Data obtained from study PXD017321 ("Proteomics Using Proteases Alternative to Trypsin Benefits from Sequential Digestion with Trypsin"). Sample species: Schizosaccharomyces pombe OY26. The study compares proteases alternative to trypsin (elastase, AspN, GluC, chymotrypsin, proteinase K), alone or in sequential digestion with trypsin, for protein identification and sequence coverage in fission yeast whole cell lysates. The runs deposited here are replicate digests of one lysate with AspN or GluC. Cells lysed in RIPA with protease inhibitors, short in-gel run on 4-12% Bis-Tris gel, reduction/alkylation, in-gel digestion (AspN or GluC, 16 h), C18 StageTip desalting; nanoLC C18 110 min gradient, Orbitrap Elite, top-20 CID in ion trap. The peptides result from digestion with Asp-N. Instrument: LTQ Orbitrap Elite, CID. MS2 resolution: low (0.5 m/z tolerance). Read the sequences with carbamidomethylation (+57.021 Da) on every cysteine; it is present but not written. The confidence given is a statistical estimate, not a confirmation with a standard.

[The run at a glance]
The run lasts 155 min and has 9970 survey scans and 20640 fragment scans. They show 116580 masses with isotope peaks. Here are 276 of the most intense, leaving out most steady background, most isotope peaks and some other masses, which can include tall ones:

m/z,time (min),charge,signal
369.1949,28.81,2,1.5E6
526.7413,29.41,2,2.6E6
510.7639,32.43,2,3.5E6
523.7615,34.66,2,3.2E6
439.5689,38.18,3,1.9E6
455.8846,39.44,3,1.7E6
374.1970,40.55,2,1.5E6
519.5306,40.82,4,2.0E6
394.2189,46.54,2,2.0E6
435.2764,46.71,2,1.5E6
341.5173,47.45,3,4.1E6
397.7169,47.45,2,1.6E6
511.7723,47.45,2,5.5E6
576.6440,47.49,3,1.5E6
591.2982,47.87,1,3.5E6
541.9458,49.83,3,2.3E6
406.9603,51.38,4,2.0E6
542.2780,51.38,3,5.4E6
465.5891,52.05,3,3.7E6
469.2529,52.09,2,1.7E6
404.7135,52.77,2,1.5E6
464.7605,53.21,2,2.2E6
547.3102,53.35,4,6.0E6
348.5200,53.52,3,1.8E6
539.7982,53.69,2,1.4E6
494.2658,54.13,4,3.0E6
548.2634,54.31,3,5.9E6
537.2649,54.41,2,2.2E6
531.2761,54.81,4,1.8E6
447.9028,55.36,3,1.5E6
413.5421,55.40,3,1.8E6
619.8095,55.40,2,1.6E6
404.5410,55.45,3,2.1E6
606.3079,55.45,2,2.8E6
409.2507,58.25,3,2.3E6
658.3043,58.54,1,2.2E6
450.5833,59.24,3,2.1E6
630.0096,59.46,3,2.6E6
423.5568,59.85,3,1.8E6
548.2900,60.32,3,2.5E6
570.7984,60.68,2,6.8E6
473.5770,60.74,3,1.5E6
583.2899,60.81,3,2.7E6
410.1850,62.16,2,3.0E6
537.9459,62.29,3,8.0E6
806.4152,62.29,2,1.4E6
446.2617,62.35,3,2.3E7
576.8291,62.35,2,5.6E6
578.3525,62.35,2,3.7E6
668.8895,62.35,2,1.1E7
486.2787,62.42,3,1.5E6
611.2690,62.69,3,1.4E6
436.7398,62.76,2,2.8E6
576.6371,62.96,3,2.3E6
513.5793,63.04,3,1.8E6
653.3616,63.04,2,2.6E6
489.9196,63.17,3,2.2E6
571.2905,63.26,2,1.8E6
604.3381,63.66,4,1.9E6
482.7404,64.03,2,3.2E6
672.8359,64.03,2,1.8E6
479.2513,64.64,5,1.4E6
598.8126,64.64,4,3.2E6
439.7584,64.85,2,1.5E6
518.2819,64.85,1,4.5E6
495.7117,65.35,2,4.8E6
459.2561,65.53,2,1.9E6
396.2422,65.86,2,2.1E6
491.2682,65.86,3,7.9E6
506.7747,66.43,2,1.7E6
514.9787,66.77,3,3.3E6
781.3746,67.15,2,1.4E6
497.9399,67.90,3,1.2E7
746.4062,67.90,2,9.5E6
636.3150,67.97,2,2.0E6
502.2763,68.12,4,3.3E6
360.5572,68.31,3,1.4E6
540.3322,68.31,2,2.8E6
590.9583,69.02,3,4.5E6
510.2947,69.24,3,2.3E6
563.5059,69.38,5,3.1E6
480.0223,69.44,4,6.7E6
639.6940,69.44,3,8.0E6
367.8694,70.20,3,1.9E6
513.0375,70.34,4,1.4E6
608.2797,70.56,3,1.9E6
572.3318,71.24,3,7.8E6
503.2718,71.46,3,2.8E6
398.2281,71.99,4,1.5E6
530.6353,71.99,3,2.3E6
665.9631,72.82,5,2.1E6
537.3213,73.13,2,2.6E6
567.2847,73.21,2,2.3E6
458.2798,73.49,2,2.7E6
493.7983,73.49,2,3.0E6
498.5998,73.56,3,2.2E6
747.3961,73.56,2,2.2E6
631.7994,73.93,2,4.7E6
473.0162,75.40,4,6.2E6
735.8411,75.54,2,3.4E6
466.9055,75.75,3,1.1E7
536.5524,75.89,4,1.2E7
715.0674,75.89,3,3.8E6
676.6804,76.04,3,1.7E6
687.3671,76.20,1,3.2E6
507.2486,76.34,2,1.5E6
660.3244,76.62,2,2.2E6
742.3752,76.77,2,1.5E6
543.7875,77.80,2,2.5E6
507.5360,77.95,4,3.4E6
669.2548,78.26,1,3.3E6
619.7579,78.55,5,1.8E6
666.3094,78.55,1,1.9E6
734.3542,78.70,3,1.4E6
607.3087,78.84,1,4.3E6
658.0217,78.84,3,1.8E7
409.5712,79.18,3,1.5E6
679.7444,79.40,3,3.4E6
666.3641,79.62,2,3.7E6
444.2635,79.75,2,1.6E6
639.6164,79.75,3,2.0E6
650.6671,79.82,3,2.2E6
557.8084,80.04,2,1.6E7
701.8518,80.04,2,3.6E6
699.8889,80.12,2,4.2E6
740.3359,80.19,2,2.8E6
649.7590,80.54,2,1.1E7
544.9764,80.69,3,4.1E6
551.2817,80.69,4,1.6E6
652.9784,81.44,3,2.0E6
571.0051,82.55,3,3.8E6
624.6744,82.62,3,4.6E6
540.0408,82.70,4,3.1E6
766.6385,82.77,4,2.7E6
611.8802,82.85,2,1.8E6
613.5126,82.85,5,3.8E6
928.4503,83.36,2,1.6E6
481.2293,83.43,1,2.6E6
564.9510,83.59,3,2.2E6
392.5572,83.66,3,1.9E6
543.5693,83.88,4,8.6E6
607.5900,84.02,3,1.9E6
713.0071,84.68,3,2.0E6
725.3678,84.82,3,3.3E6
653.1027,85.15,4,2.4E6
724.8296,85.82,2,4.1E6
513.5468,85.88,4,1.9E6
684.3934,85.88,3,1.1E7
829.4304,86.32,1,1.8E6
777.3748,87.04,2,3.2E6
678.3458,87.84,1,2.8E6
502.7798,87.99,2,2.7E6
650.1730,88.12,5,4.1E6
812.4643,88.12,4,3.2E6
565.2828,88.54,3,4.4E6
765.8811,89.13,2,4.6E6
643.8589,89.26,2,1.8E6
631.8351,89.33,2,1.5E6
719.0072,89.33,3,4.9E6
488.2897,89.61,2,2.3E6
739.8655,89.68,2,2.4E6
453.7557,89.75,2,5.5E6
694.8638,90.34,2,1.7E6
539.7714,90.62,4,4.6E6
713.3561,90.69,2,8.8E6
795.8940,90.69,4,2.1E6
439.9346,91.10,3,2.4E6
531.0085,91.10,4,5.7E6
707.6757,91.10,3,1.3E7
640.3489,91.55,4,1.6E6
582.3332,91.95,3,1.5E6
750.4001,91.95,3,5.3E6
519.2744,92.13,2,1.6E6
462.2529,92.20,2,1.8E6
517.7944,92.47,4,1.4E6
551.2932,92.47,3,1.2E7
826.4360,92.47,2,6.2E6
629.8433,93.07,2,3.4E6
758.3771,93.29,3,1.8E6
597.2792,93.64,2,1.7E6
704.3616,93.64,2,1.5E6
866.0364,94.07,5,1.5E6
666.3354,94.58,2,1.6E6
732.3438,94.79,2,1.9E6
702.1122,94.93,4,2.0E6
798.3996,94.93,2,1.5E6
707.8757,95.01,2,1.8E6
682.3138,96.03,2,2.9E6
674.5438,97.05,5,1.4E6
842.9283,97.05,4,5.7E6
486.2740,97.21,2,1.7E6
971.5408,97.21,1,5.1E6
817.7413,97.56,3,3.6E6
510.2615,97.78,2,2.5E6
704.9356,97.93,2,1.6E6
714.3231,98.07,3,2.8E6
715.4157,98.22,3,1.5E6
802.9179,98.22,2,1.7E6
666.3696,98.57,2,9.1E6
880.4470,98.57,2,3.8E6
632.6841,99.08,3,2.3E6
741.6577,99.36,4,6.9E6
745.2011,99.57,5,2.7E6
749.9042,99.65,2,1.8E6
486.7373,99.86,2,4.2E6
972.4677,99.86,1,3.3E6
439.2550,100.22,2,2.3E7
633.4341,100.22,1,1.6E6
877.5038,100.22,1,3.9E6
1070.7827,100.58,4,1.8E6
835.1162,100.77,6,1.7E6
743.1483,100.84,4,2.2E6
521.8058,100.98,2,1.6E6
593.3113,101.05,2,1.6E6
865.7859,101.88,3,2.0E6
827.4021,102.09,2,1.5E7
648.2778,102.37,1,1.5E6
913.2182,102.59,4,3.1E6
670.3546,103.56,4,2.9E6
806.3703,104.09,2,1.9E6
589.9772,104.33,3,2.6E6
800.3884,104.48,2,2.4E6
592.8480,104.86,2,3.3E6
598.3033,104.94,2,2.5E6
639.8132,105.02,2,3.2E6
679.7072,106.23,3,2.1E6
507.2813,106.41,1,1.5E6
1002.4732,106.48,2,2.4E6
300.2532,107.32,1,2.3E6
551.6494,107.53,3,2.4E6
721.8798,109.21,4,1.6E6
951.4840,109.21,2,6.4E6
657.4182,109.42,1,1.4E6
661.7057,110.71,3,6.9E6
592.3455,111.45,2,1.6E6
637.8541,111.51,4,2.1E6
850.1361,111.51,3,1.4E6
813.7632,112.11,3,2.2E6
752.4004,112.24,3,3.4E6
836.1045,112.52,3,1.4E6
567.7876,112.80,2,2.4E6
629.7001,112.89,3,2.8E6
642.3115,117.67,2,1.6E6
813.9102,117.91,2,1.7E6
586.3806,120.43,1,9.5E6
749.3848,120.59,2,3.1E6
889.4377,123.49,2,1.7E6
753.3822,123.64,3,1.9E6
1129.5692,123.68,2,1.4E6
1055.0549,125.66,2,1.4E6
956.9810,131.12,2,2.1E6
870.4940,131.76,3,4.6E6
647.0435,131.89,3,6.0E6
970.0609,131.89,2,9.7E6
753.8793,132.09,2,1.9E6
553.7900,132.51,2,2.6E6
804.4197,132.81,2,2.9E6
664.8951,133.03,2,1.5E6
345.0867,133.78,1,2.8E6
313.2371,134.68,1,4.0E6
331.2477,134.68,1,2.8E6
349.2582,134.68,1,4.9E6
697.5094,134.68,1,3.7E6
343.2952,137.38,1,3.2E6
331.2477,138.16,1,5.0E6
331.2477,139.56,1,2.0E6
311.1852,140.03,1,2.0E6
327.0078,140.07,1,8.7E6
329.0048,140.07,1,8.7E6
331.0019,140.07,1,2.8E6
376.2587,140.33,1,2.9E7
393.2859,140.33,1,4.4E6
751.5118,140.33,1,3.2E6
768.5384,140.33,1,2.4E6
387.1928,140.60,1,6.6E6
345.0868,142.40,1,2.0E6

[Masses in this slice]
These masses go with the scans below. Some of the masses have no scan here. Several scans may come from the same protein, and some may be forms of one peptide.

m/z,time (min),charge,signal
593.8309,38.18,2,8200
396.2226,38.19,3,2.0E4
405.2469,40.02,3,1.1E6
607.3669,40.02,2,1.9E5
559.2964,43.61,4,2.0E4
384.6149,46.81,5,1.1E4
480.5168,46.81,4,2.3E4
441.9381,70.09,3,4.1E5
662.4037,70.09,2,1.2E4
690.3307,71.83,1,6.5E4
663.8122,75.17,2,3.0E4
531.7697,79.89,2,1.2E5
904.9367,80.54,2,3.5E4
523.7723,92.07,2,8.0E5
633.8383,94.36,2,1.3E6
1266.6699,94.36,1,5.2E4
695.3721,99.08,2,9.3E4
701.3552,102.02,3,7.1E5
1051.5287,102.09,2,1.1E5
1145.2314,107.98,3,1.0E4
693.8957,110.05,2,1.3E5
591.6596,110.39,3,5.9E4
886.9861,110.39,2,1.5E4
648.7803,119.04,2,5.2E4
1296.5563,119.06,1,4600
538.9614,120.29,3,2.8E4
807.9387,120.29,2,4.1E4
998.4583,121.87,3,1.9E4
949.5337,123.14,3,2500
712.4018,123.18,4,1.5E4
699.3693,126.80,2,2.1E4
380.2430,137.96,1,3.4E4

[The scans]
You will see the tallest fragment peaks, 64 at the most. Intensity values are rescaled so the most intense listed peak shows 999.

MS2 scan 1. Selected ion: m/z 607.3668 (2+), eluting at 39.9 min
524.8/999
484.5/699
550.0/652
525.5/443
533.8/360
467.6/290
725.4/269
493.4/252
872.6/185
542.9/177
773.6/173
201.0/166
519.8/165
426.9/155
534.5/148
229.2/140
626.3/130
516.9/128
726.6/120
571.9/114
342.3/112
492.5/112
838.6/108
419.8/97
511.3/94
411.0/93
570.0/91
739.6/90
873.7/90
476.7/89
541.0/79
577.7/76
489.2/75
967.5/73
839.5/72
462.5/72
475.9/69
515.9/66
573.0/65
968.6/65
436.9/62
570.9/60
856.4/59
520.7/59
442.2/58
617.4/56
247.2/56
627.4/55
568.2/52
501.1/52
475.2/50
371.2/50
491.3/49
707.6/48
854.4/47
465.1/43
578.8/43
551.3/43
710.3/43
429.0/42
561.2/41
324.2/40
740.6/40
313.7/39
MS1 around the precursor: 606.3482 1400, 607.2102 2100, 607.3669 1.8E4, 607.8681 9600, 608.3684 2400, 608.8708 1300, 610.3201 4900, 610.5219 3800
Matches:
1. DLIVRKGGKVE - 99%
Assigned peaks: b9(2+) or y9-18(2+) = 484.5; y10(2+) = 550.0; b10(2+) = 533.8; b6 = 725.4; y9(2+) = 493.4; y8 = 872.6; y7 = 773.6; b2 = 229.2; b6 iso1 = 726.6; b3 = 342.3; y8 iso1 = 873.7; y5 = 489.2; y8(2+) = 436.9; y6 = 617.4; y2 = 247.2; b6-18 = 707.6; b3-18 = 324.2

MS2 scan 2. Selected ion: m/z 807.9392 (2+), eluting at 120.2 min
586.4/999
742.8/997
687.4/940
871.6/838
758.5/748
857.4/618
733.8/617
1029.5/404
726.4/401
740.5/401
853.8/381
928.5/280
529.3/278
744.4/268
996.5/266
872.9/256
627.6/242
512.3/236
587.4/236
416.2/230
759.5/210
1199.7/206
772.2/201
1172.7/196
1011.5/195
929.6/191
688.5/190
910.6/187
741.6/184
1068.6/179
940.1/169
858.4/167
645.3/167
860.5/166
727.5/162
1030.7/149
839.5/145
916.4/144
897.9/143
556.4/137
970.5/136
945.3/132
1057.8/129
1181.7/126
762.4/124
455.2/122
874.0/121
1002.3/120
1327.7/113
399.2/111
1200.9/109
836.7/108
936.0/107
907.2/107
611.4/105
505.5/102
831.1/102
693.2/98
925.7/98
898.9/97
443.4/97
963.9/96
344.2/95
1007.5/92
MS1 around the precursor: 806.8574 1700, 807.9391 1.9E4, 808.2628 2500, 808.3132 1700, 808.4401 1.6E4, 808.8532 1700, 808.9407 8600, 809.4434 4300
Matches:
1. DDIVDSVLATGIQRL - 99%
Assigned peaks: y5 = 586.4; y6 = 687.4; y8 = 871.6; y7 = 758.5; b8 = 857.4; b10 = 1029.5; b7-18 = 726.4; b9 = 928.5; y4 = 529.3; b7 = 744.4; y5 iso1 = 587.4; y3 = 416.2; y7 iso1 = 759.5; b12 = 1199.7; y11 = 1172.7; b10-18 = 1011.5; b9 iso1 = 929.6; y6 iso1 = 688.5; b9-18 = 910.6; b11-18 = 1068.6; b8 iso1 = 858.4; b6 = 645.3; b7-18 iso1 = 727.5; b10 iso1 = 1030.7; b8-18 = 839.5; y9 = 970.5; b12-18 = 1181.7; b13 = 1327.7; b4 = 443.4; b3 = 344.2

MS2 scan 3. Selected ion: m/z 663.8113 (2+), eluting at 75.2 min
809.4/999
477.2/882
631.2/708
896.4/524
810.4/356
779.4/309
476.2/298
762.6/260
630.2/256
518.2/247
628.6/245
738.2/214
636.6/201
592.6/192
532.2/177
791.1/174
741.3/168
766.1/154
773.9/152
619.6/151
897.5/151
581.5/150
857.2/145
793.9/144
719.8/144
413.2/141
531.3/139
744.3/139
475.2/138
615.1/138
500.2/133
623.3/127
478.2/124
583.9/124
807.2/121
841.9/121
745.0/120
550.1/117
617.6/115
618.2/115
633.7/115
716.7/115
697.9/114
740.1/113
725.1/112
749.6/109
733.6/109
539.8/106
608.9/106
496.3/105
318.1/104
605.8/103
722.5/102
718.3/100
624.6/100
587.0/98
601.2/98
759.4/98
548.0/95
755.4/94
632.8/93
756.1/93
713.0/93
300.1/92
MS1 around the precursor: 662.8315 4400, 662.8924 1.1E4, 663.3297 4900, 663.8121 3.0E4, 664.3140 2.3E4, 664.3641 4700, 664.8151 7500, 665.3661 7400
Matches:
1. DDSLSPSELQVH - 90%
Assigned peaks: y7 = 809.4; y8 = 896.4; y7 iso1 = 810.4; b5 = 518.2; y8 iso1 = 897.5; b4-18 = 413.2; b6 = 615.1; b5-18 = 500.2; y4 = 496.3; b3 = 318.1; b3-18 = 300.1

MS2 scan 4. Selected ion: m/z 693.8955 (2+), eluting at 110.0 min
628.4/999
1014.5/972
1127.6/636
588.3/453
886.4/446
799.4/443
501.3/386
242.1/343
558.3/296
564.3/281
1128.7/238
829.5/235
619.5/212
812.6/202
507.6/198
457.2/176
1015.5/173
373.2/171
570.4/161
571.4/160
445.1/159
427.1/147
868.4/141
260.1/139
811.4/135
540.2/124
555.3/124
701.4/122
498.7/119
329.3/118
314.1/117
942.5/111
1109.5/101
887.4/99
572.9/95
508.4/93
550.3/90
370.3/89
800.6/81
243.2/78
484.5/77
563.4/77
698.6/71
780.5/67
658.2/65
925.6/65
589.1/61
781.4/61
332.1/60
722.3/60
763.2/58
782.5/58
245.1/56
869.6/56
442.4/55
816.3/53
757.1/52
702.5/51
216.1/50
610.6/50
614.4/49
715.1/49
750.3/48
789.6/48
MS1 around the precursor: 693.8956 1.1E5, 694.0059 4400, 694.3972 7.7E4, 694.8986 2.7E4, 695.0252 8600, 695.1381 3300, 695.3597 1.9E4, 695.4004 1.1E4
Matches:
1. DESLLQLSKLQL - 99%
Assigned peaks: b11(2+) = 628.4; b9 = 1014.5; b10 = 1127.6; y5 = 588.3; b8 = 886.4; b7 = 799.4; y4 = 501.3; y2-18 = 242.1; b5 = 558.3; b10(2+) = 564.3; b10 iso1 = 1128.7; y7 = 829.5; b9 iso1 = 1015.5; y3 = 373.2; y5-18 = 570.4; b4 = 445.1; b4-18 = 427.1; b8-18 = 868.4; y2 = 260.1; b5-18 = 540.2; y6 = 701.4; b3-18 = 314.1; y8 = 942.5; b10-18 = 1109.5; b8 iso1 = 887.4; y8-17 = 925.6; b3 = 332.1; b2 = 245.1; b8-18 iso1 = 869.6; y6 iso1 = 702.5

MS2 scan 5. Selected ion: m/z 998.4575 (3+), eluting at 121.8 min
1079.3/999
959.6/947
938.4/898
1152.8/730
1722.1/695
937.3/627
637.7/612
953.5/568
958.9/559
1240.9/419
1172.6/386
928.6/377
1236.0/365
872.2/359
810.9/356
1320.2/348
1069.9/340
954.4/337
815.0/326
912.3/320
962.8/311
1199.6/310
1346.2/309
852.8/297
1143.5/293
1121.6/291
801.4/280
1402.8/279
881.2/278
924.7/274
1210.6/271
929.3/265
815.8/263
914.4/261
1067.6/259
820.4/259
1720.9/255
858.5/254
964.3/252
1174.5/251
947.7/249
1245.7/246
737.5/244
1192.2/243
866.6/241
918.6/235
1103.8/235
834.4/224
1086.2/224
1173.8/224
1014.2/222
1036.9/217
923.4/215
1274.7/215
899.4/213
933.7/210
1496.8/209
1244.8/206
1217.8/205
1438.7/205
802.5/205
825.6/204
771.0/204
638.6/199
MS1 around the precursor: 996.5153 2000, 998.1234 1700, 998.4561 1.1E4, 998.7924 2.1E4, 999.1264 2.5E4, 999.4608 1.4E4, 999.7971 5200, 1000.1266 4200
Matches:
1. DSPMHAGNQYATPEFILSTIENASNNAT - 90%
Assigned peaks: b9 = 938.4; b17(2+) = 937.3; b12(2+) = 637.7; b11 = 1172.6; b15-18(2+) = 815.0; y11 = 1121.6; y8 = 820.4; y16 = 1720.9; b11 iso1 = 1173.8; b23(2+) = 1244.8

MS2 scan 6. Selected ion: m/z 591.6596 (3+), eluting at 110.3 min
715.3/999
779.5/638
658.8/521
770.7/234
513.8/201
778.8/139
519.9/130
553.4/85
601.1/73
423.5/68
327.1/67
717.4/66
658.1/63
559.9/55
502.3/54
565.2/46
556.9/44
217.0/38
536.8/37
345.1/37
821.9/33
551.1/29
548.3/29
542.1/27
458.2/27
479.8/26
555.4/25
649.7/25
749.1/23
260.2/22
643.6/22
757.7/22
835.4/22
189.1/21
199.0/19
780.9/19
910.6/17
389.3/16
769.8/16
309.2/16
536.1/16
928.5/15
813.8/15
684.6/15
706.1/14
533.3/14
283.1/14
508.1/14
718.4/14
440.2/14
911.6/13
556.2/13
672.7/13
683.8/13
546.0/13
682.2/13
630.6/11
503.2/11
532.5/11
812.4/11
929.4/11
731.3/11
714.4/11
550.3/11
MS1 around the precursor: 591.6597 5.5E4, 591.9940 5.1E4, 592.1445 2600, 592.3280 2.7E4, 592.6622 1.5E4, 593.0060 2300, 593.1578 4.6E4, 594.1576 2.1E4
Matches:
1. DTQIDELLKSQLEKL - 99%
Assigned peaks: y12(2+) = 715.3; y11(2+) = 658.8; y13-18(3+) = 513.8; y13(2+) = 778.8; b9-18(2+) or y13(3+) = 519.9; y14(3+) = 553.4; y7(2+) = 423.5; b3-18 = 327.1; y6 = 717.4; y4 = 502.3; b2 = 217.0; b3 = 345.1; b4 = 458.2; y8(2+) = 479.8; y2 = 260.2; a2 = 189.1; y6 iso1 = 718.4; y4 iso1 = 503.2

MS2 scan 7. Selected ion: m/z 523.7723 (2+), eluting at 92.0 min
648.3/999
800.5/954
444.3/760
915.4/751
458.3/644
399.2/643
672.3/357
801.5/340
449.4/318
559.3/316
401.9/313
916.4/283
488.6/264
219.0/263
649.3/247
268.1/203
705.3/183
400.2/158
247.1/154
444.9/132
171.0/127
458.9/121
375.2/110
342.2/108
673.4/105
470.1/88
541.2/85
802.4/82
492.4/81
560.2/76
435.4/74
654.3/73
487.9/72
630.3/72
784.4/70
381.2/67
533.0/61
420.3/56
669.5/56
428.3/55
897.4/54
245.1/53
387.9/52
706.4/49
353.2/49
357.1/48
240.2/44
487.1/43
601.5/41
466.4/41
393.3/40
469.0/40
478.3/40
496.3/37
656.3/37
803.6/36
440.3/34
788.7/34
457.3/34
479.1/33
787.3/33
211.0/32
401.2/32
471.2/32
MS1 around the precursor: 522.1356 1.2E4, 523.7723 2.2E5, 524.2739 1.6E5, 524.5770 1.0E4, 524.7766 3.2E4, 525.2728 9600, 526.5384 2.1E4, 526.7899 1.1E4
Matches:
1. DMKLCGPLI - 99%
Assigned peaks: b5 = 648.3; y7 = 800.5; b8 = 915.4; b8(2+) = 458.3; y4 = 399.2; y6 = 672.3; y7 iso1 = 801.5; y5 = 559.3; b7(2+) = 401.9; b8 iso1 = 916.4; a2 = 219.0; b5 iso1 = 649.3; b6 = 705.3; y4 iso1 = 400.2; b2 = 247.1; b3 = 375.2; y3 = 342.2; y6 iso1 = 673.4; y5-18 = 541.2; y5 iso1 = 560.2; b5-18 = 630.3; b7-18 = 784.4; y4-18 = 381.2; b8-18 = 897.4; y2 = 245.1; b6 iso1 = 706.4; b3-18 = 357.1; y8(2+) = 466.4

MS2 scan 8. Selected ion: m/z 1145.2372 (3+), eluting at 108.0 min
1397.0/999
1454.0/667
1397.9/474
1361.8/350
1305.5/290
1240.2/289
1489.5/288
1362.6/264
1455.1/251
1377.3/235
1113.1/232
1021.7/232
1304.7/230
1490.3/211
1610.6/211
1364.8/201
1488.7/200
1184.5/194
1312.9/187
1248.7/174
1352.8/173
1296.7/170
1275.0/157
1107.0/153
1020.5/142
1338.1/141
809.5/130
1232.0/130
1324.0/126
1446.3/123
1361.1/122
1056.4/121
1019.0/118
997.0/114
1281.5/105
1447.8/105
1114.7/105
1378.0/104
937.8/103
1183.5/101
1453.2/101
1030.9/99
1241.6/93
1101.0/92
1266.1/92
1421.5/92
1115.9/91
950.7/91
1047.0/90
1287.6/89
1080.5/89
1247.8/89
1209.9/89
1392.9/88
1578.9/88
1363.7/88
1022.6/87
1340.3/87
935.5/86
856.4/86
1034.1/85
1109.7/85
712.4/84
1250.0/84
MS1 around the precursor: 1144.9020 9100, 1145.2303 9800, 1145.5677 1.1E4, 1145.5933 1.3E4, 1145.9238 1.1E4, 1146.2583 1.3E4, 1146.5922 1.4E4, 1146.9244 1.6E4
Matches:
1. DLDIANARPQGGQDIM[Oxidation]SMMGQLMKPKKTEIT - 35%
2. DLDIANARPQGGQDIMSMMGQLM[Oxidation]KPKKTEIT - 20%
3. DLDIANARPQGGQDIMSMM[Oxidation]GQLMKPKKTEIT - 20%
4. DLDIANARPQGGQDIMSM[Oxidation]MGQLMKPKKTEIT - 15%
5. anything else - 10%
Assigned peaks, assuming the first: y25(2+) = 1397.0; y26(2+) = 1454.0; y27(2+) = 1489.5; y24(2+) = 1361.1; b19(2+) or y28(3+) = 1030.9; y16(2+) = 935.5; b16(2+) = 856.4

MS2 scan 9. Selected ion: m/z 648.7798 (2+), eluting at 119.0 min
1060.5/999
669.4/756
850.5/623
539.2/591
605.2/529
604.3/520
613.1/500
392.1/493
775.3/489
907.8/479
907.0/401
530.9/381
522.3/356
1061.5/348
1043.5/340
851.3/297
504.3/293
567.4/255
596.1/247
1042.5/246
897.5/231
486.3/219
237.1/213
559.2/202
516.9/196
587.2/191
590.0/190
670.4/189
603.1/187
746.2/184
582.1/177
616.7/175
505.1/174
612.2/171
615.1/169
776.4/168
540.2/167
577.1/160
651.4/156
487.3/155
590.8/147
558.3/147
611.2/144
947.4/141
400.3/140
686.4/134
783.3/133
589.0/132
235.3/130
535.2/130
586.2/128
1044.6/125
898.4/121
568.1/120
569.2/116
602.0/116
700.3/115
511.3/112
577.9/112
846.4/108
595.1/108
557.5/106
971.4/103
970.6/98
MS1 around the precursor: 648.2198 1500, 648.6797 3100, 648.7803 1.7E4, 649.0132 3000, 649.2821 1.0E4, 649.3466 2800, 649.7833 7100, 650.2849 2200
Matches:
1. DFSTAFNNYFA - 99%
Assigned peaks: b9 = 1060.5; b6 = 669.4; y6 = 775.3; b5 = 522.3; b9 iso1 = 1061.5; b9-17 = 1043.5; b5-18 = 504.3; b9-18 = 1042.5; b8 = 897.5; y2 = 237.1; b6 iso1 = 670.4; y6 iso1 = 776.4; b6-18 = 651.4; y8 = 947.4; y3 = 400.3; b7 = 783.3; b9-17 iso1 = 1044.6; b8 iso1 = 898.4; y7 = 846.4

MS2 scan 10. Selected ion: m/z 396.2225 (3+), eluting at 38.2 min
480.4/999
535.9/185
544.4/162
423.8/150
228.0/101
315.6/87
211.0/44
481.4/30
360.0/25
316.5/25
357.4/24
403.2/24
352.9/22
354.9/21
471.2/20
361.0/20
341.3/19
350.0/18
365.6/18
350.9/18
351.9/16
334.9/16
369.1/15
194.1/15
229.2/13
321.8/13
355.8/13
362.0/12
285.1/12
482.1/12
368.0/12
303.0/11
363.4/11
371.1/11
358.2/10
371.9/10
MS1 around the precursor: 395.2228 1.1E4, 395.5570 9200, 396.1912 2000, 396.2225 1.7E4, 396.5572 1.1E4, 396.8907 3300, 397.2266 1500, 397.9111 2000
Matches:
1. VQISEVKGNGR - 99%
Assigned peaks: y9(2+) = 480.4; y10(2+) = 544.4; y8(2+) = 423.8; b2 = 228.0; y6(2+) = 315.6; y4 = 403.2; y9-18(2+) = 471.2

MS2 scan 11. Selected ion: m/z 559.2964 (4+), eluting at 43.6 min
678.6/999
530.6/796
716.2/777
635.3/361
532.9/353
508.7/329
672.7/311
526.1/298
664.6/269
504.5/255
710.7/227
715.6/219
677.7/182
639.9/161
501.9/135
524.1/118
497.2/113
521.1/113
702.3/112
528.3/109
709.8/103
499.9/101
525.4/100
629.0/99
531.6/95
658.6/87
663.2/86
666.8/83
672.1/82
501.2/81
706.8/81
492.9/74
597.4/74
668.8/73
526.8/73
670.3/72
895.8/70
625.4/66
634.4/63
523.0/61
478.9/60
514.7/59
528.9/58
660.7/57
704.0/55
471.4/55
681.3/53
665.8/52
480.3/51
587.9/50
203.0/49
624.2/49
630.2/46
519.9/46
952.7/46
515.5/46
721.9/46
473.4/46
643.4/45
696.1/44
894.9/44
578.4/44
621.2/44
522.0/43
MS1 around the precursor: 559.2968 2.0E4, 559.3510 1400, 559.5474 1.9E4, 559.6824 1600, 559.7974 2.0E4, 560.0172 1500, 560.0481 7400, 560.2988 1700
Matches:
1. DKKEKMEREMKNKNLELA - 90%
Assigned peaks: y9(2+) = 530.6; b15(3+) = 635.3; y16(3+) or y11-18(2+) = 664.6; b4 = 501.2; b9(2+) = 587.9

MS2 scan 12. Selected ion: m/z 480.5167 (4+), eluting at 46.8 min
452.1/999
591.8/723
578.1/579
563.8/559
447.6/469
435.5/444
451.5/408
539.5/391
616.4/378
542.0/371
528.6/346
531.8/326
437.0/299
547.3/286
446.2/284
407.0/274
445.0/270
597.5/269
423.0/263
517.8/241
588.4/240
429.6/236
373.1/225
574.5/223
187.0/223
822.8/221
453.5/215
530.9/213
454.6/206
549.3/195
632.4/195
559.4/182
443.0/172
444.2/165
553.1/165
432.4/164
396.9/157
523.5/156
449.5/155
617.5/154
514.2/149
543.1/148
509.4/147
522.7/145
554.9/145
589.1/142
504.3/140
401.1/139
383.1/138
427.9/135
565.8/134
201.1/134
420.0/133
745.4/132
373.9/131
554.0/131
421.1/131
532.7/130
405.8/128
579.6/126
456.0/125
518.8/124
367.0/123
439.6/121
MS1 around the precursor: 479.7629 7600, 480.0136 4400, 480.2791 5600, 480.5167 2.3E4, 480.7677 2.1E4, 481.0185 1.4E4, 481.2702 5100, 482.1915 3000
Matches:
1. DNRITTHSHIKGLGLKE - 99%
Assigned peaks: b11(3+) = 435.5; y6 = 616.4; b9(2+) = 531.8; y4 = 446.2; b10(2+) = 588.4; b15(2+) = 822.8; y5 = 559.4; y6 iso1 = 617.5

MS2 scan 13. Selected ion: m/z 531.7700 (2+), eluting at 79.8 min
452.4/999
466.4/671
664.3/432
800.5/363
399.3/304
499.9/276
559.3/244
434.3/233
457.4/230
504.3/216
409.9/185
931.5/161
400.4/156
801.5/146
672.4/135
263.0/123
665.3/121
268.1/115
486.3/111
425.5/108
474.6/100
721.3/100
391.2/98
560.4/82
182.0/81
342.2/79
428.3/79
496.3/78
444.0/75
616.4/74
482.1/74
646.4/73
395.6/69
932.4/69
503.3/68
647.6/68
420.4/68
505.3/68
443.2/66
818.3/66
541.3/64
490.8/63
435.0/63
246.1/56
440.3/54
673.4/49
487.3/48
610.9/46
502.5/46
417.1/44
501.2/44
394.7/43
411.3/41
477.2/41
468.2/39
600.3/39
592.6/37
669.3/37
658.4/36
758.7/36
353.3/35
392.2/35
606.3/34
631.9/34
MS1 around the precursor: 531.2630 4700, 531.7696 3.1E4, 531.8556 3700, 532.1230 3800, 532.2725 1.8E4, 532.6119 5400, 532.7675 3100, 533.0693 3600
Compared with scan 7, this peptide measures about 16.00 Da heavier. Recurring here: scan 7's y3, y4, y5, y6 and y7. Shifted by that mass, divided by the ion's charge: that scan's b2 to 263.0, b3 to 391.2, b5 to 664.3, b6 to 721.3, b7(2+) to 409.9.
Matches:
1. DM[Oxidation]KLCGPLI - 99%
Assigned peaks: b8(2+) = 466.4; b5 = 664.3; y7 = 800.5; y4 = 399.3; y5 = 559.3; b4 = 504.3; b7(2+) = 409.9; b8 = 931.5; y7 iso1 = 801.5; y6 = 672.4; b2 = 263.0; b5 iso1 = 665.3; b4-18 = 486.3; y8(2+) = 474.6; b6 = 721.3; b3 = 391.2; y5 iso1 = 560.4; y3 = 342.2; b5-18 = 646.4; b8 iso1 = 932.4; b4 iso1 = 505.3; b7 = 818.3; y5-18 = 541.3; y6 iso1 = 673.4; b3 iso1 = 392.2

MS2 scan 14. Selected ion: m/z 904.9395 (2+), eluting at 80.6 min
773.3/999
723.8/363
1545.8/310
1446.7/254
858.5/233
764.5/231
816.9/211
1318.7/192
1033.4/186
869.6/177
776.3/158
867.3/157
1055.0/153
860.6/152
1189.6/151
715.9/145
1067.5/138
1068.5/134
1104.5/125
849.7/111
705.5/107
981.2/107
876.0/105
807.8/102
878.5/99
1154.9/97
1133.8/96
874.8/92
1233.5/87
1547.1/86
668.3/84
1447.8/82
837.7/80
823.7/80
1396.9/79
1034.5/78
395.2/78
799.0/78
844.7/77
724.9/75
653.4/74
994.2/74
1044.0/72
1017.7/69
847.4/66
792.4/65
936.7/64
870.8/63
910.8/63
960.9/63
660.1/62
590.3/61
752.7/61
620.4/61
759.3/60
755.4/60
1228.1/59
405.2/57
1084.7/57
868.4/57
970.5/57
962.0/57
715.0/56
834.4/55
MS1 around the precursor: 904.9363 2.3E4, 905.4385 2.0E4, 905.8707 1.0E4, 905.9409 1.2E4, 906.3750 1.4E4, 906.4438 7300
Matches:
1. DPSIYESLQREQVSTG - 99%
Assigned peaks: b13(2+) = 773.3; b12(2+) = 723.8; b13 = 1545.8; b12 = 1446.7; b14(2+) = 816.9; b11 = 1318.7; b9 = 1033.4; y7 = 776.3; b10 = 1189.6; y10 = 1104.5; b6 = 705.5; y11 = 1233.5; b12 iso1 = 1447.8; b9 iso1 = 1034.5; b4-18 = 395.2; y14(2+) = 799.0; y9 = 1017.7; y15(2+) = 847.4; b7 = 792.4; y6 = 620.4; y7-17 = 759.3; y13(2+) = 755.4

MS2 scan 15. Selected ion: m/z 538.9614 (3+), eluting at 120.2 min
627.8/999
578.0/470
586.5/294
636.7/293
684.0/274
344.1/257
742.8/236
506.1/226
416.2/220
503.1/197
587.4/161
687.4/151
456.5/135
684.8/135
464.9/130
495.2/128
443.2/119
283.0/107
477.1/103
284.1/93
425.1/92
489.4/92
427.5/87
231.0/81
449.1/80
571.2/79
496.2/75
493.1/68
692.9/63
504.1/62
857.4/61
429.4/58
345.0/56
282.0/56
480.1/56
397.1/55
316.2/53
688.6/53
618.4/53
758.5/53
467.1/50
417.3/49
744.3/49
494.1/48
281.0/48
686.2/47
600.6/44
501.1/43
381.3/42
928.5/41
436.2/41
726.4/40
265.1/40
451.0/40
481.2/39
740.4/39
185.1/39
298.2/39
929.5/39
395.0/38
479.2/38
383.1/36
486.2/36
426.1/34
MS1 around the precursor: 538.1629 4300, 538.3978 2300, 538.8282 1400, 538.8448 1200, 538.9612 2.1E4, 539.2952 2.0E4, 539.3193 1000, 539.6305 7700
Same neutral mass as scan 2, in a different charge state and at about the same time. Recurring here: scan 2's b4, b7, b8, b9, y3, y5, y6 and y7.
Matches:
1. DDIVDSVLATGIQRL - 99%
Assigned peaks: y12-18(2+) or y12-17(2+) = 627.8; y11-18(2+) = 578.0; y5 = 586.5; y12(2+) = 636.7; y13-18(2+) = 684.0; b3 = 344.1; b14(2+) = 742.8; y3 = 416.2; y6 = 687.4; b9(2+) = 464.9; b4 = 443.2; b4-18 = 425.1; b2 = 231.0; y13(2+) = 692.9; b8 = 857.4; a3 = 316.2; y6 iso1 = 688.6; y7 = 758.5; y3 iso1 = 417.3; b7 = 744.3; b9 = 928.5; b7-18 = 726.4; y7-18 = 740.4; b4-18 iso1 = 426.1

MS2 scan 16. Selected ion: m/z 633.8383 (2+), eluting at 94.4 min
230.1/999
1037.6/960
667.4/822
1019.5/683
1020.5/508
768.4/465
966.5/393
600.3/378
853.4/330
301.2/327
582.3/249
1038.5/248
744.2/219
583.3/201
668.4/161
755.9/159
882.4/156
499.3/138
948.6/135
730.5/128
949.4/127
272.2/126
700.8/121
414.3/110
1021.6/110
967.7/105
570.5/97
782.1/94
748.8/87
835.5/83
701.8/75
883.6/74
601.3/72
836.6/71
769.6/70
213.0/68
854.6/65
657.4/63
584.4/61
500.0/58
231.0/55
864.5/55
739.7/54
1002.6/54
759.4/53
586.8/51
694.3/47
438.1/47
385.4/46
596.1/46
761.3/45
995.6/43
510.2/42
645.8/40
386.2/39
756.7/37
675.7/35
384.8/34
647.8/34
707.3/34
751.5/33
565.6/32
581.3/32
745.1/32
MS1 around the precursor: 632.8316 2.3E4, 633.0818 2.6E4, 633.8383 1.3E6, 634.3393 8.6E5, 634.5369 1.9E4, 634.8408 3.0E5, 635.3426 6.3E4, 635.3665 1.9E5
Matches:
1. DGVINTPGVLAPN - 99%
Assigned peaks: y2 = 230.1; b11 = 1037.6; y7 = 667.4; b11-18 = 1019.5; b11-18 iso1 = 1020.5; y8 = 768.4; b10 = 966.5; b6 = 600.3; b9 = 853.4; y3 = 301.2; b6-18 = 582.3; b11 iso1 = 1038.5; y7 iso1 = 668.4; y9 = 882.4; b5 = 499.3; b10-18 = 948.6; b3 = 272.2; y4 = 414.3; b10 iso1 = 967.7; y6 = 570.5; b9-18 = 835.5; y9 iso1 = 883.6; b6 iso1 = 601.3; y8 iso1 = 769.6; y2-17 = 213.0; b9 iso1 = 854.6; y9-18 = 864.5; y10 = 995.6; y8-17 = 751.5

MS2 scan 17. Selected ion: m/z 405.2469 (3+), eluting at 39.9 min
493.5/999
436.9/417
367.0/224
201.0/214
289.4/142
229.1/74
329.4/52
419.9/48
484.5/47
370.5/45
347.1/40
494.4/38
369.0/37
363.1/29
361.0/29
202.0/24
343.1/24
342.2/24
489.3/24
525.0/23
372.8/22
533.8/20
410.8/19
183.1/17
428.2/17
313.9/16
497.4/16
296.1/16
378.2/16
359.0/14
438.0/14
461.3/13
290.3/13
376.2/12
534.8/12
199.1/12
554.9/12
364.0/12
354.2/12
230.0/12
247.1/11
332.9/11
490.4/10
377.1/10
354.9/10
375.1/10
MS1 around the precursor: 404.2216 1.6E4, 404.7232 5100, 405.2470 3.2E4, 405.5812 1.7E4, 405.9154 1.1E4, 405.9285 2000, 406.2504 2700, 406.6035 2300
The same neutral mass as scan 1, at another charge and at about the same time. Recurring here: that scan's b3, y5, y8(2+) and y9(2+).
Matches:
1. DLIVRKGGKVE - 99%
Assigned peaks: y9(2+) = 493.5; y8(2+) = 436.9; y10(3+) = 367.0; a2 = 201.0; b3 = 342.2; y5 = 489.3; y5 iso1 = 490.4

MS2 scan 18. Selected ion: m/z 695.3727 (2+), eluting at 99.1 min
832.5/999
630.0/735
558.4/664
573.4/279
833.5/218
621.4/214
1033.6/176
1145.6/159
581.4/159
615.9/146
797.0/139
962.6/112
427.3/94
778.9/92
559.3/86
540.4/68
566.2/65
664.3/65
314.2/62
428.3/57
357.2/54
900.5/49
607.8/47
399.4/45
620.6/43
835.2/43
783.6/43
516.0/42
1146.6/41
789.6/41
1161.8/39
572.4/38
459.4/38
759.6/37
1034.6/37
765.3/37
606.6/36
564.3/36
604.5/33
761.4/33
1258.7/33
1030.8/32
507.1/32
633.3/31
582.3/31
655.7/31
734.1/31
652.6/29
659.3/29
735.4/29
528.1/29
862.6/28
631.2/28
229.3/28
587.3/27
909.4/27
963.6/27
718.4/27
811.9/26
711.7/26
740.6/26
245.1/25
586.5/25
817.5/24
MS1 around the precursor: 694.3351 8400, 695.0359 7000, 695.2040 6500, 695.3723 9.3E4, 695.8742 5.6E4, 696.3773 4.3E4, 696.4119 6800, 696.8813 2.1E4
Matches:
1. DIQAPHGIPTDLL - 99%
Assigned peaks: b8 = 832.5; b12(2+) = 630.0; y5 = 558.4; b11(2+) = 573.4; b8 iso1 = 833.5; y10 = 1033.6; b11 = 1145.6; y11(2+) = 581.4; y9 = 962.6; y5 iso1 = 559.3; y5-18 = 540.4; b4 = 428.3; b3 = 357.2; b11 iso1 = 1146.6; y11 = 1161.8; y10 iso1 = 1034.6; b12 = 1258.7; b2 = 229.3; y9 iso1 = 963.6; y2 = 245.1

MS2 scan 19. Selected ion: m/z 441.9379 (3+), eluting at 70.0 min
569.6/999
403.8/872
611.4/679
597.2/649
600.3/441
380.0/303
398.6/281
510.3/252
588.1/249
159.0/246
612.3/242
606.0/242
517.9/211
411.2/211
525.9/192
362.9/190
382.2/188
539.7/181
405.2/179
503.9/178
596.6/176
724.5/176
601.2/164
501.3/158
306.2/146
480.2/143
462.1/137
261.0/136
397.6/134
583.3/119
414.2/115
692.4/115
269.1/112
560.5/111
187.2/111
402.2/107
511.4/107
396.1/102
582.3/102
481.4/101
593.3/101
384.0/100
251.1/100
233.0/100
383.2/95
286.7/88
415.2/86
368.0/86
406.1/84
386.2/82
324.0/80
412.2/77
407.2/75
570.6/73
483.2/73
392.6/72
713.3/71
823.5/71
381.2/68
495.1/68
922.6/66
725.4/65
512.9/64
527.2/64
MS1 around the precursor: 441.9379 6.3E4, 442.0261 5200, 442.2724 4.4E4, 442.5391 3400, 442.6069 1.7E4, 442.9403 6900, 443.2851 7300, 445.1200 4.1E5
Matches:
1. DASKVVITKLHL - 99%
Assigned peaks: y10(2+) = 569.6; y5 = 611.4; b11(2+) = 597.2; b6 = 600.3; y10(3+) = 380.0; y4 = 510.3; a2 = 159.0; y5 iso1 = 612.3; y9(2+) = 525.9; y6(2+) = 362.9; y3 = 382.2; y6 = 724.5; b6 iso1 = 601.2; b5 = 501.3; y5(2+) = 306.2; y8(2+) = 462.1; y2 = 269.1; b2 = 187.2; b4 = 402.2; y4 iso1 = 511.4; b6-18 = 582.3; y2-18 or b5(2+) = 251.1; b5-18 = 483.2; b7 = 713.3; y7 = 823.5; y8 = 922.6; y6 iso1 = 725.4

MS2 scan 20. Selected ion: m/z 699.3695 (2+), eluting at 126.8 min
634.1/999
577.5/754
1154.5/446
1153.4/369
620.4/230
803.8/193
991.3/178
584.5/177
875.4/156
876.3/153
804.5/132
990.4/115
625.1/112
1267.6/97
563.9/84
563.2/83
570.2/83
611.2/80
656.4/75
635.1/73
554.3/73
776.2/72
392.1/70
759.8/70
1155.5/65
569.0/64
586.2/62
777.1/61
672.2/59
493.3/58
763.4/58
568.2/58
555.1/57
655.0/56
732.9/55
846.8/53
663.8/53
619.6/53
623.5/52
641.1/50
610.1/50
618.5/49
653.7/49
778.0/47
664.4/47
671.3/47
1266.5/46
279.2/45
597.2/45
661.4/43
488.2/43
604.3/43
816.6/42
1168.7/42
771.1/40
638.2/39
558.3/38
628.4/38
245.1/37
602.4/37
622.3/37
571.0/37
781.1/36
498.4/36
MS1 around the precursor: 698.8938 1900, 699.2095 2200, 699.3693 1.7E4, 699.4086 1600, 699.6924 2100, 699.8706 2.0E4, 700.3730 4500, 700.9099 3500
Matches:
1. DLIRDYVDYLL - 95%
Assigned peaks: b10(2+) = 634.1; b9(2+) = 577.5; b9 = 1153.4; b7 = 875.4; b8 = 990.4; b6 = 776.2; b10 = 1266.5; y5-18 = 604.3; y2 = 245.1; y5 = 622.3; b4 = 498.4

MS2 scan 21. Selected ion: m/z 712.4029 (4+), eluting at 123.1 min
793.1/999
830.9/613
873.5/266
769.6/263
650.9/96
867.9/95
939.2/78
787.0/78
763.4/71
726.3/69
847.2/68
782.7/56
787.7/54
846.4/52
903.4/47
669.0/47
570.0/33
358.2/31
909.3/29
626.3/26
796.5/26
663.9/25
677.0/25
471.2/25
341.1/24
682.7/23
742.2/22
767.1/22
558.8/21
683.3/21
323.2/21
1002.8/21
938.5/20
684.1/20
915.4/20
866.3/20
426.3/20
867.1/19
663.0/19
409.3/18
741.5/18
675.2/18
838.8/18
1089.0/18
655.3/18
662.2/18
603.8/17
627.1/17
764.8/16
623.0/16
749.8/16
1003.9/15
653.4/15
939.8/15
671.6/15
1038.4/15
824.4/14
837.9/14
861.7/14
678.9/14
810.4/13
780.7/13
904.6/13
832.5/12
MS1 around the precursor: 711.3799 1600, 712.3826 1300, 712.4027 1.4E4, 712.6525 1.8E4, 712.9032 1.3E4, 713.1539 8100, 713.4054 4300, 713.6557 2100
Matches:
1. DNQLAETAQAIQQAILRLQNIAAKPK - 99%
Assigned peaks: y22(3+) = 793.1; y23(3+) = 830.9; y24(3+) = 873.5; y14(2+) = 782.7; y10(2+) = 570.0; b3 = 358.2; b4 = 471.2; b3-17 = 341.1; y18(2+) = 1002.8; y17(2+) = 938.5

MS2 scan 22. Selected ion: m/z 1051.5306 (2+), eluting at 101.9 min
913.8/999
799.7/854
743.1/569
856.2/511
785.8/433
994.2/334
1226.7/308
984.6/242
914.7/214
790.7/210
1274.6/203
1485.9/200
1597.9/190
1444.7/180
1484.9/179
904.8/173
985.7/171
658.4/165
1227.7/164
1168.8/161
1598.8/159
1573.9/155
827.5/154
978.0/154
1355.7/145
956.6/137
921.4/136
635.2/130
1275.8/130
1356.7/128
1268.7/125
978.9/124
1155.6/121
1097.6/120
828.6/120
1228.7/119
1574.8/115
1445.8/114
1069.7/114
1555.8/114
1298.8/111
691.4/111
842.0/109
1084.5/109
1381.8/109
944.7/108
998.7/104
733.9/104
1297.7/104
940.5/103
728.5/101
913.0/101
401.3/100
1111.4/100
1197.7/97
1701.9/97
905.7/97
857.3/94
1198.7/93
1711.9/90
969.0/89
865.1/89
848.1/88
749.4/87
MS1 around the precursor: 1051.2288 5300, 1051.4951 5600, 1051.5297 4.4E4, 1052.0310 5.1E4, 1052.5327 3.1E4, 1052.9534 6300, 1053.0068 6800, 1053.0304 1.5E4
Matches:
1. DTLAKEGIRLEEEIIDEE - 99%
Assigned peaks: b16(2+) = 913.8; b14(2+) = 799.7; b13(2+) = 743.1; b15(2+) = 856.2; y17(2+) = 994.2; b11 = 1226.7; b9 = 984.6; y10 = 1274.6; b13 iso1 = 1485.9; b14 = 1597.9; y12 = 1444.7; b13 = 1484.9; b9 iso1 = 985.7; b6 = 658.4; b11 iso1 = 1227.7; b14 iso1 = 1598.8; y13 = 1573.9; b17(2+) = 978.0; b12 = 1355.7; a9 = 956.6; y10 iso1 = 1275.8; b12 iso1 = 1356.7; b10 = 1097.6; y13 iso1 = 1574.8; y12 iso1 = 1445.8; a10 = 1069.7; y13-18 = 1555.8; b4 = 401.3; y14 = 1701.9

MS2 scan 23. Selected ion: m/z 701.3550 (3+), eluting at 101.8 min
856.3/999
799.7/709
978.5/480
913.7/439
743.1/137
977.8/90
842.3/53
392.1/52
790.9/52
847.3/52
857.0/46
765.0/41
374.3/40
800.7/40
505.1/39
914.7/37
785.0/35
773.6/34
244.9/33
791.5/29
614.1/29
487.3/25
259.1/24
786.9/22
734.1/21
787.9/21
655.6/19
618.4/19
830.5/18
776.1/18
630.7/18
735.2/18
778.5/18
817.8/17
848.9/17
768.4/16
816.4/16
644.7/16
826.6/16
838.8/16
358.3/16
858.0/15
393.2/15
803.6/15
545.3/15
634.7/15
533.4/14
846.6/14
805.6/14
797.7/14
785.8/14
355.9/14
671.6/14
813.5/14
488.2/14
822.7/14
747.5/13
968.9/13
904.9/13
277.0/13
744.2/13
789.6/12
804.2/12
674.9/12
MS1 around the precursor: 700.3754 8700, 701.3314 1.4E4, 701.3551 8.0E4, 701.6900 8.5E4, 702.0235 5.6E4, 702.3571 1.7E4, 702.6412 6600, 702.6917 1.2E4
Same neutral mass as scan 22, at another charge and at about the same time. Recurring here: that scan's b13(2+), b14(2+), b15(2+), b16(2+) and b17(2+).
Matches:
1. DTLAKEGIRLEEEIIDEE - 99%
Assigned peaks: b15(2+) = 856.3; b14(2+) = 799.7; b17(2+) = 978.5; b16(2+) = 913.7; b13(2+) = 743.1; y3 = 392.1; y3-18 = 374.3; y4 = 505.1; b11(2+) = 614.1; y4-18 = 487.3; y2-18 = 259.1; y3 iso1 = 393.2

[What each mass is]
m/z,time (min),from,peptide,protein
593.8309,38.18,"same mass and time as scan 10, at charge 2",VQISEVKGNGR,rvb1
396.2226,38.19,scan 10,VQISEVKGNGR,rvb1
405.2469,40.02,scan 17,DLIVRKGGKVE,rpl26
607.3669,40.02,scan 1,DLIVRKGGKVE,rpl26
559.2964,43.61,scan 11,DKKEKMEREMKNKNLELA,end4
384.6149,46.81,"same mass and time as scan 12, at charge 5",DNRITTHSHIKGLGLKE,rvb1
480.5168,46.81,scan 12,DNRITTHSHIKGLGLKE,rvb1
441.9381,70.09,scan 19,DASKVVITKLHL,rpl26
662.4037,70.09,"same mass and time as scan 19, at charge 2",DASKVVITKLHL,rpl26
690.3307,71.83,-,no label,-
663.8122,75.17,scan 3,DDSLSPSELQVH,end4
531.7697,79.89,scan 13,DM[Oxidation]KLCGPLI,lys9
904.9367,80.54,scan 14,DPSIYESLQREQVSTG,rvb1
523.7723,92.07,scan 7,DMKLCGPLI,lys9
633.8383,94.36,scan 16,DGVINTPGVLAPN,lys9
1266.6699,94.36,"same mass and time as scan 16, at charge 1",DGVINTPGVLAPN,lys9
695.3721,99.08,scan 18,DIQAPHGIPTDLL,rvb1
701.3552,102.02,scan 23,DTLAKEGIRLEEEIIDEE,lys9
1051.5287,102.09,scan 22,DTLAKEGIRLEEEIIDEE,lys9
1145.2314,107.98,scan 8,DLDIANARPQGGQDIM[Oxidation]SMMGQLMKPKKTEIT (site uncertain),rvb1
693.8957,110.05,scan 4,DESLLQLSKLQL,end4
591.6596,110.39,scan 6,DTQIDELLKSQLEKL,end4
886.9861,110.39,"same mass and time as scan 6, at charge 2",DTQIDELLKSQLEKL,end4
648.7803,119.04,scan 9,DFSTAFNNYFA,end4
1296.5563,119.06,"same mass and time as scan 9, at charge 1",DFSTAFNNYFA,end4
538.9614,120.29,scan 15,DDIVDSVLATGIQRL,end4
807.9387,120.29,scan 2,DDIVDSVLATGIQRL,end4
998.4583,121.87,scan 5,DSPMHAGNQYATPEFILSTIENASNNAT,end4
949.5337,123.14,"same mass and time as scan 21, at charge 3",DNQLAETAQAIQQAILRLQNIAAKPK,end4
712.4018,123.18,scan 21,DNQLAETAQAIQQAILRLQNIAAKPK,end4
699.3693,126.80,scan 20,DLIRDYVDYLL,end4
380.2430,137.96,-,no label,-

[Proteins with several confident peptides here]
- Scans 1, 17 and 19: 2 peptides of Large ribosomal subunit protein uL24 (rpl26, P78946). These scans cover residues 99-110 and 116-126 of its 126 residues.
- Scans 2, 3, 4, 5, 6, 9, 11, 15, 20 and 21: 9 peptides of Endocytosis protein end4 (end4, Q9P6L5). These scans cover residues 116-126, 527-544, 651-662, 672-701, 709-747 and 871-908 of its 1102 residues.
- Scans 7, 13, 16, 22 and 23: 3 peptides of Saccharopine dehydrogenase [NADP(+), L-glutamate-forming] (lys9, O59711). These scans cover residues 411-450 of its 450 residues.
- Scans 8, 10, 12, 14 and 18: 5 peptides of RuvB-like helicase 1 (rvb1, Q9C0X6). These scans cover residues 2-29, 174-189, 243-273 and 344-356 of its 456 residues.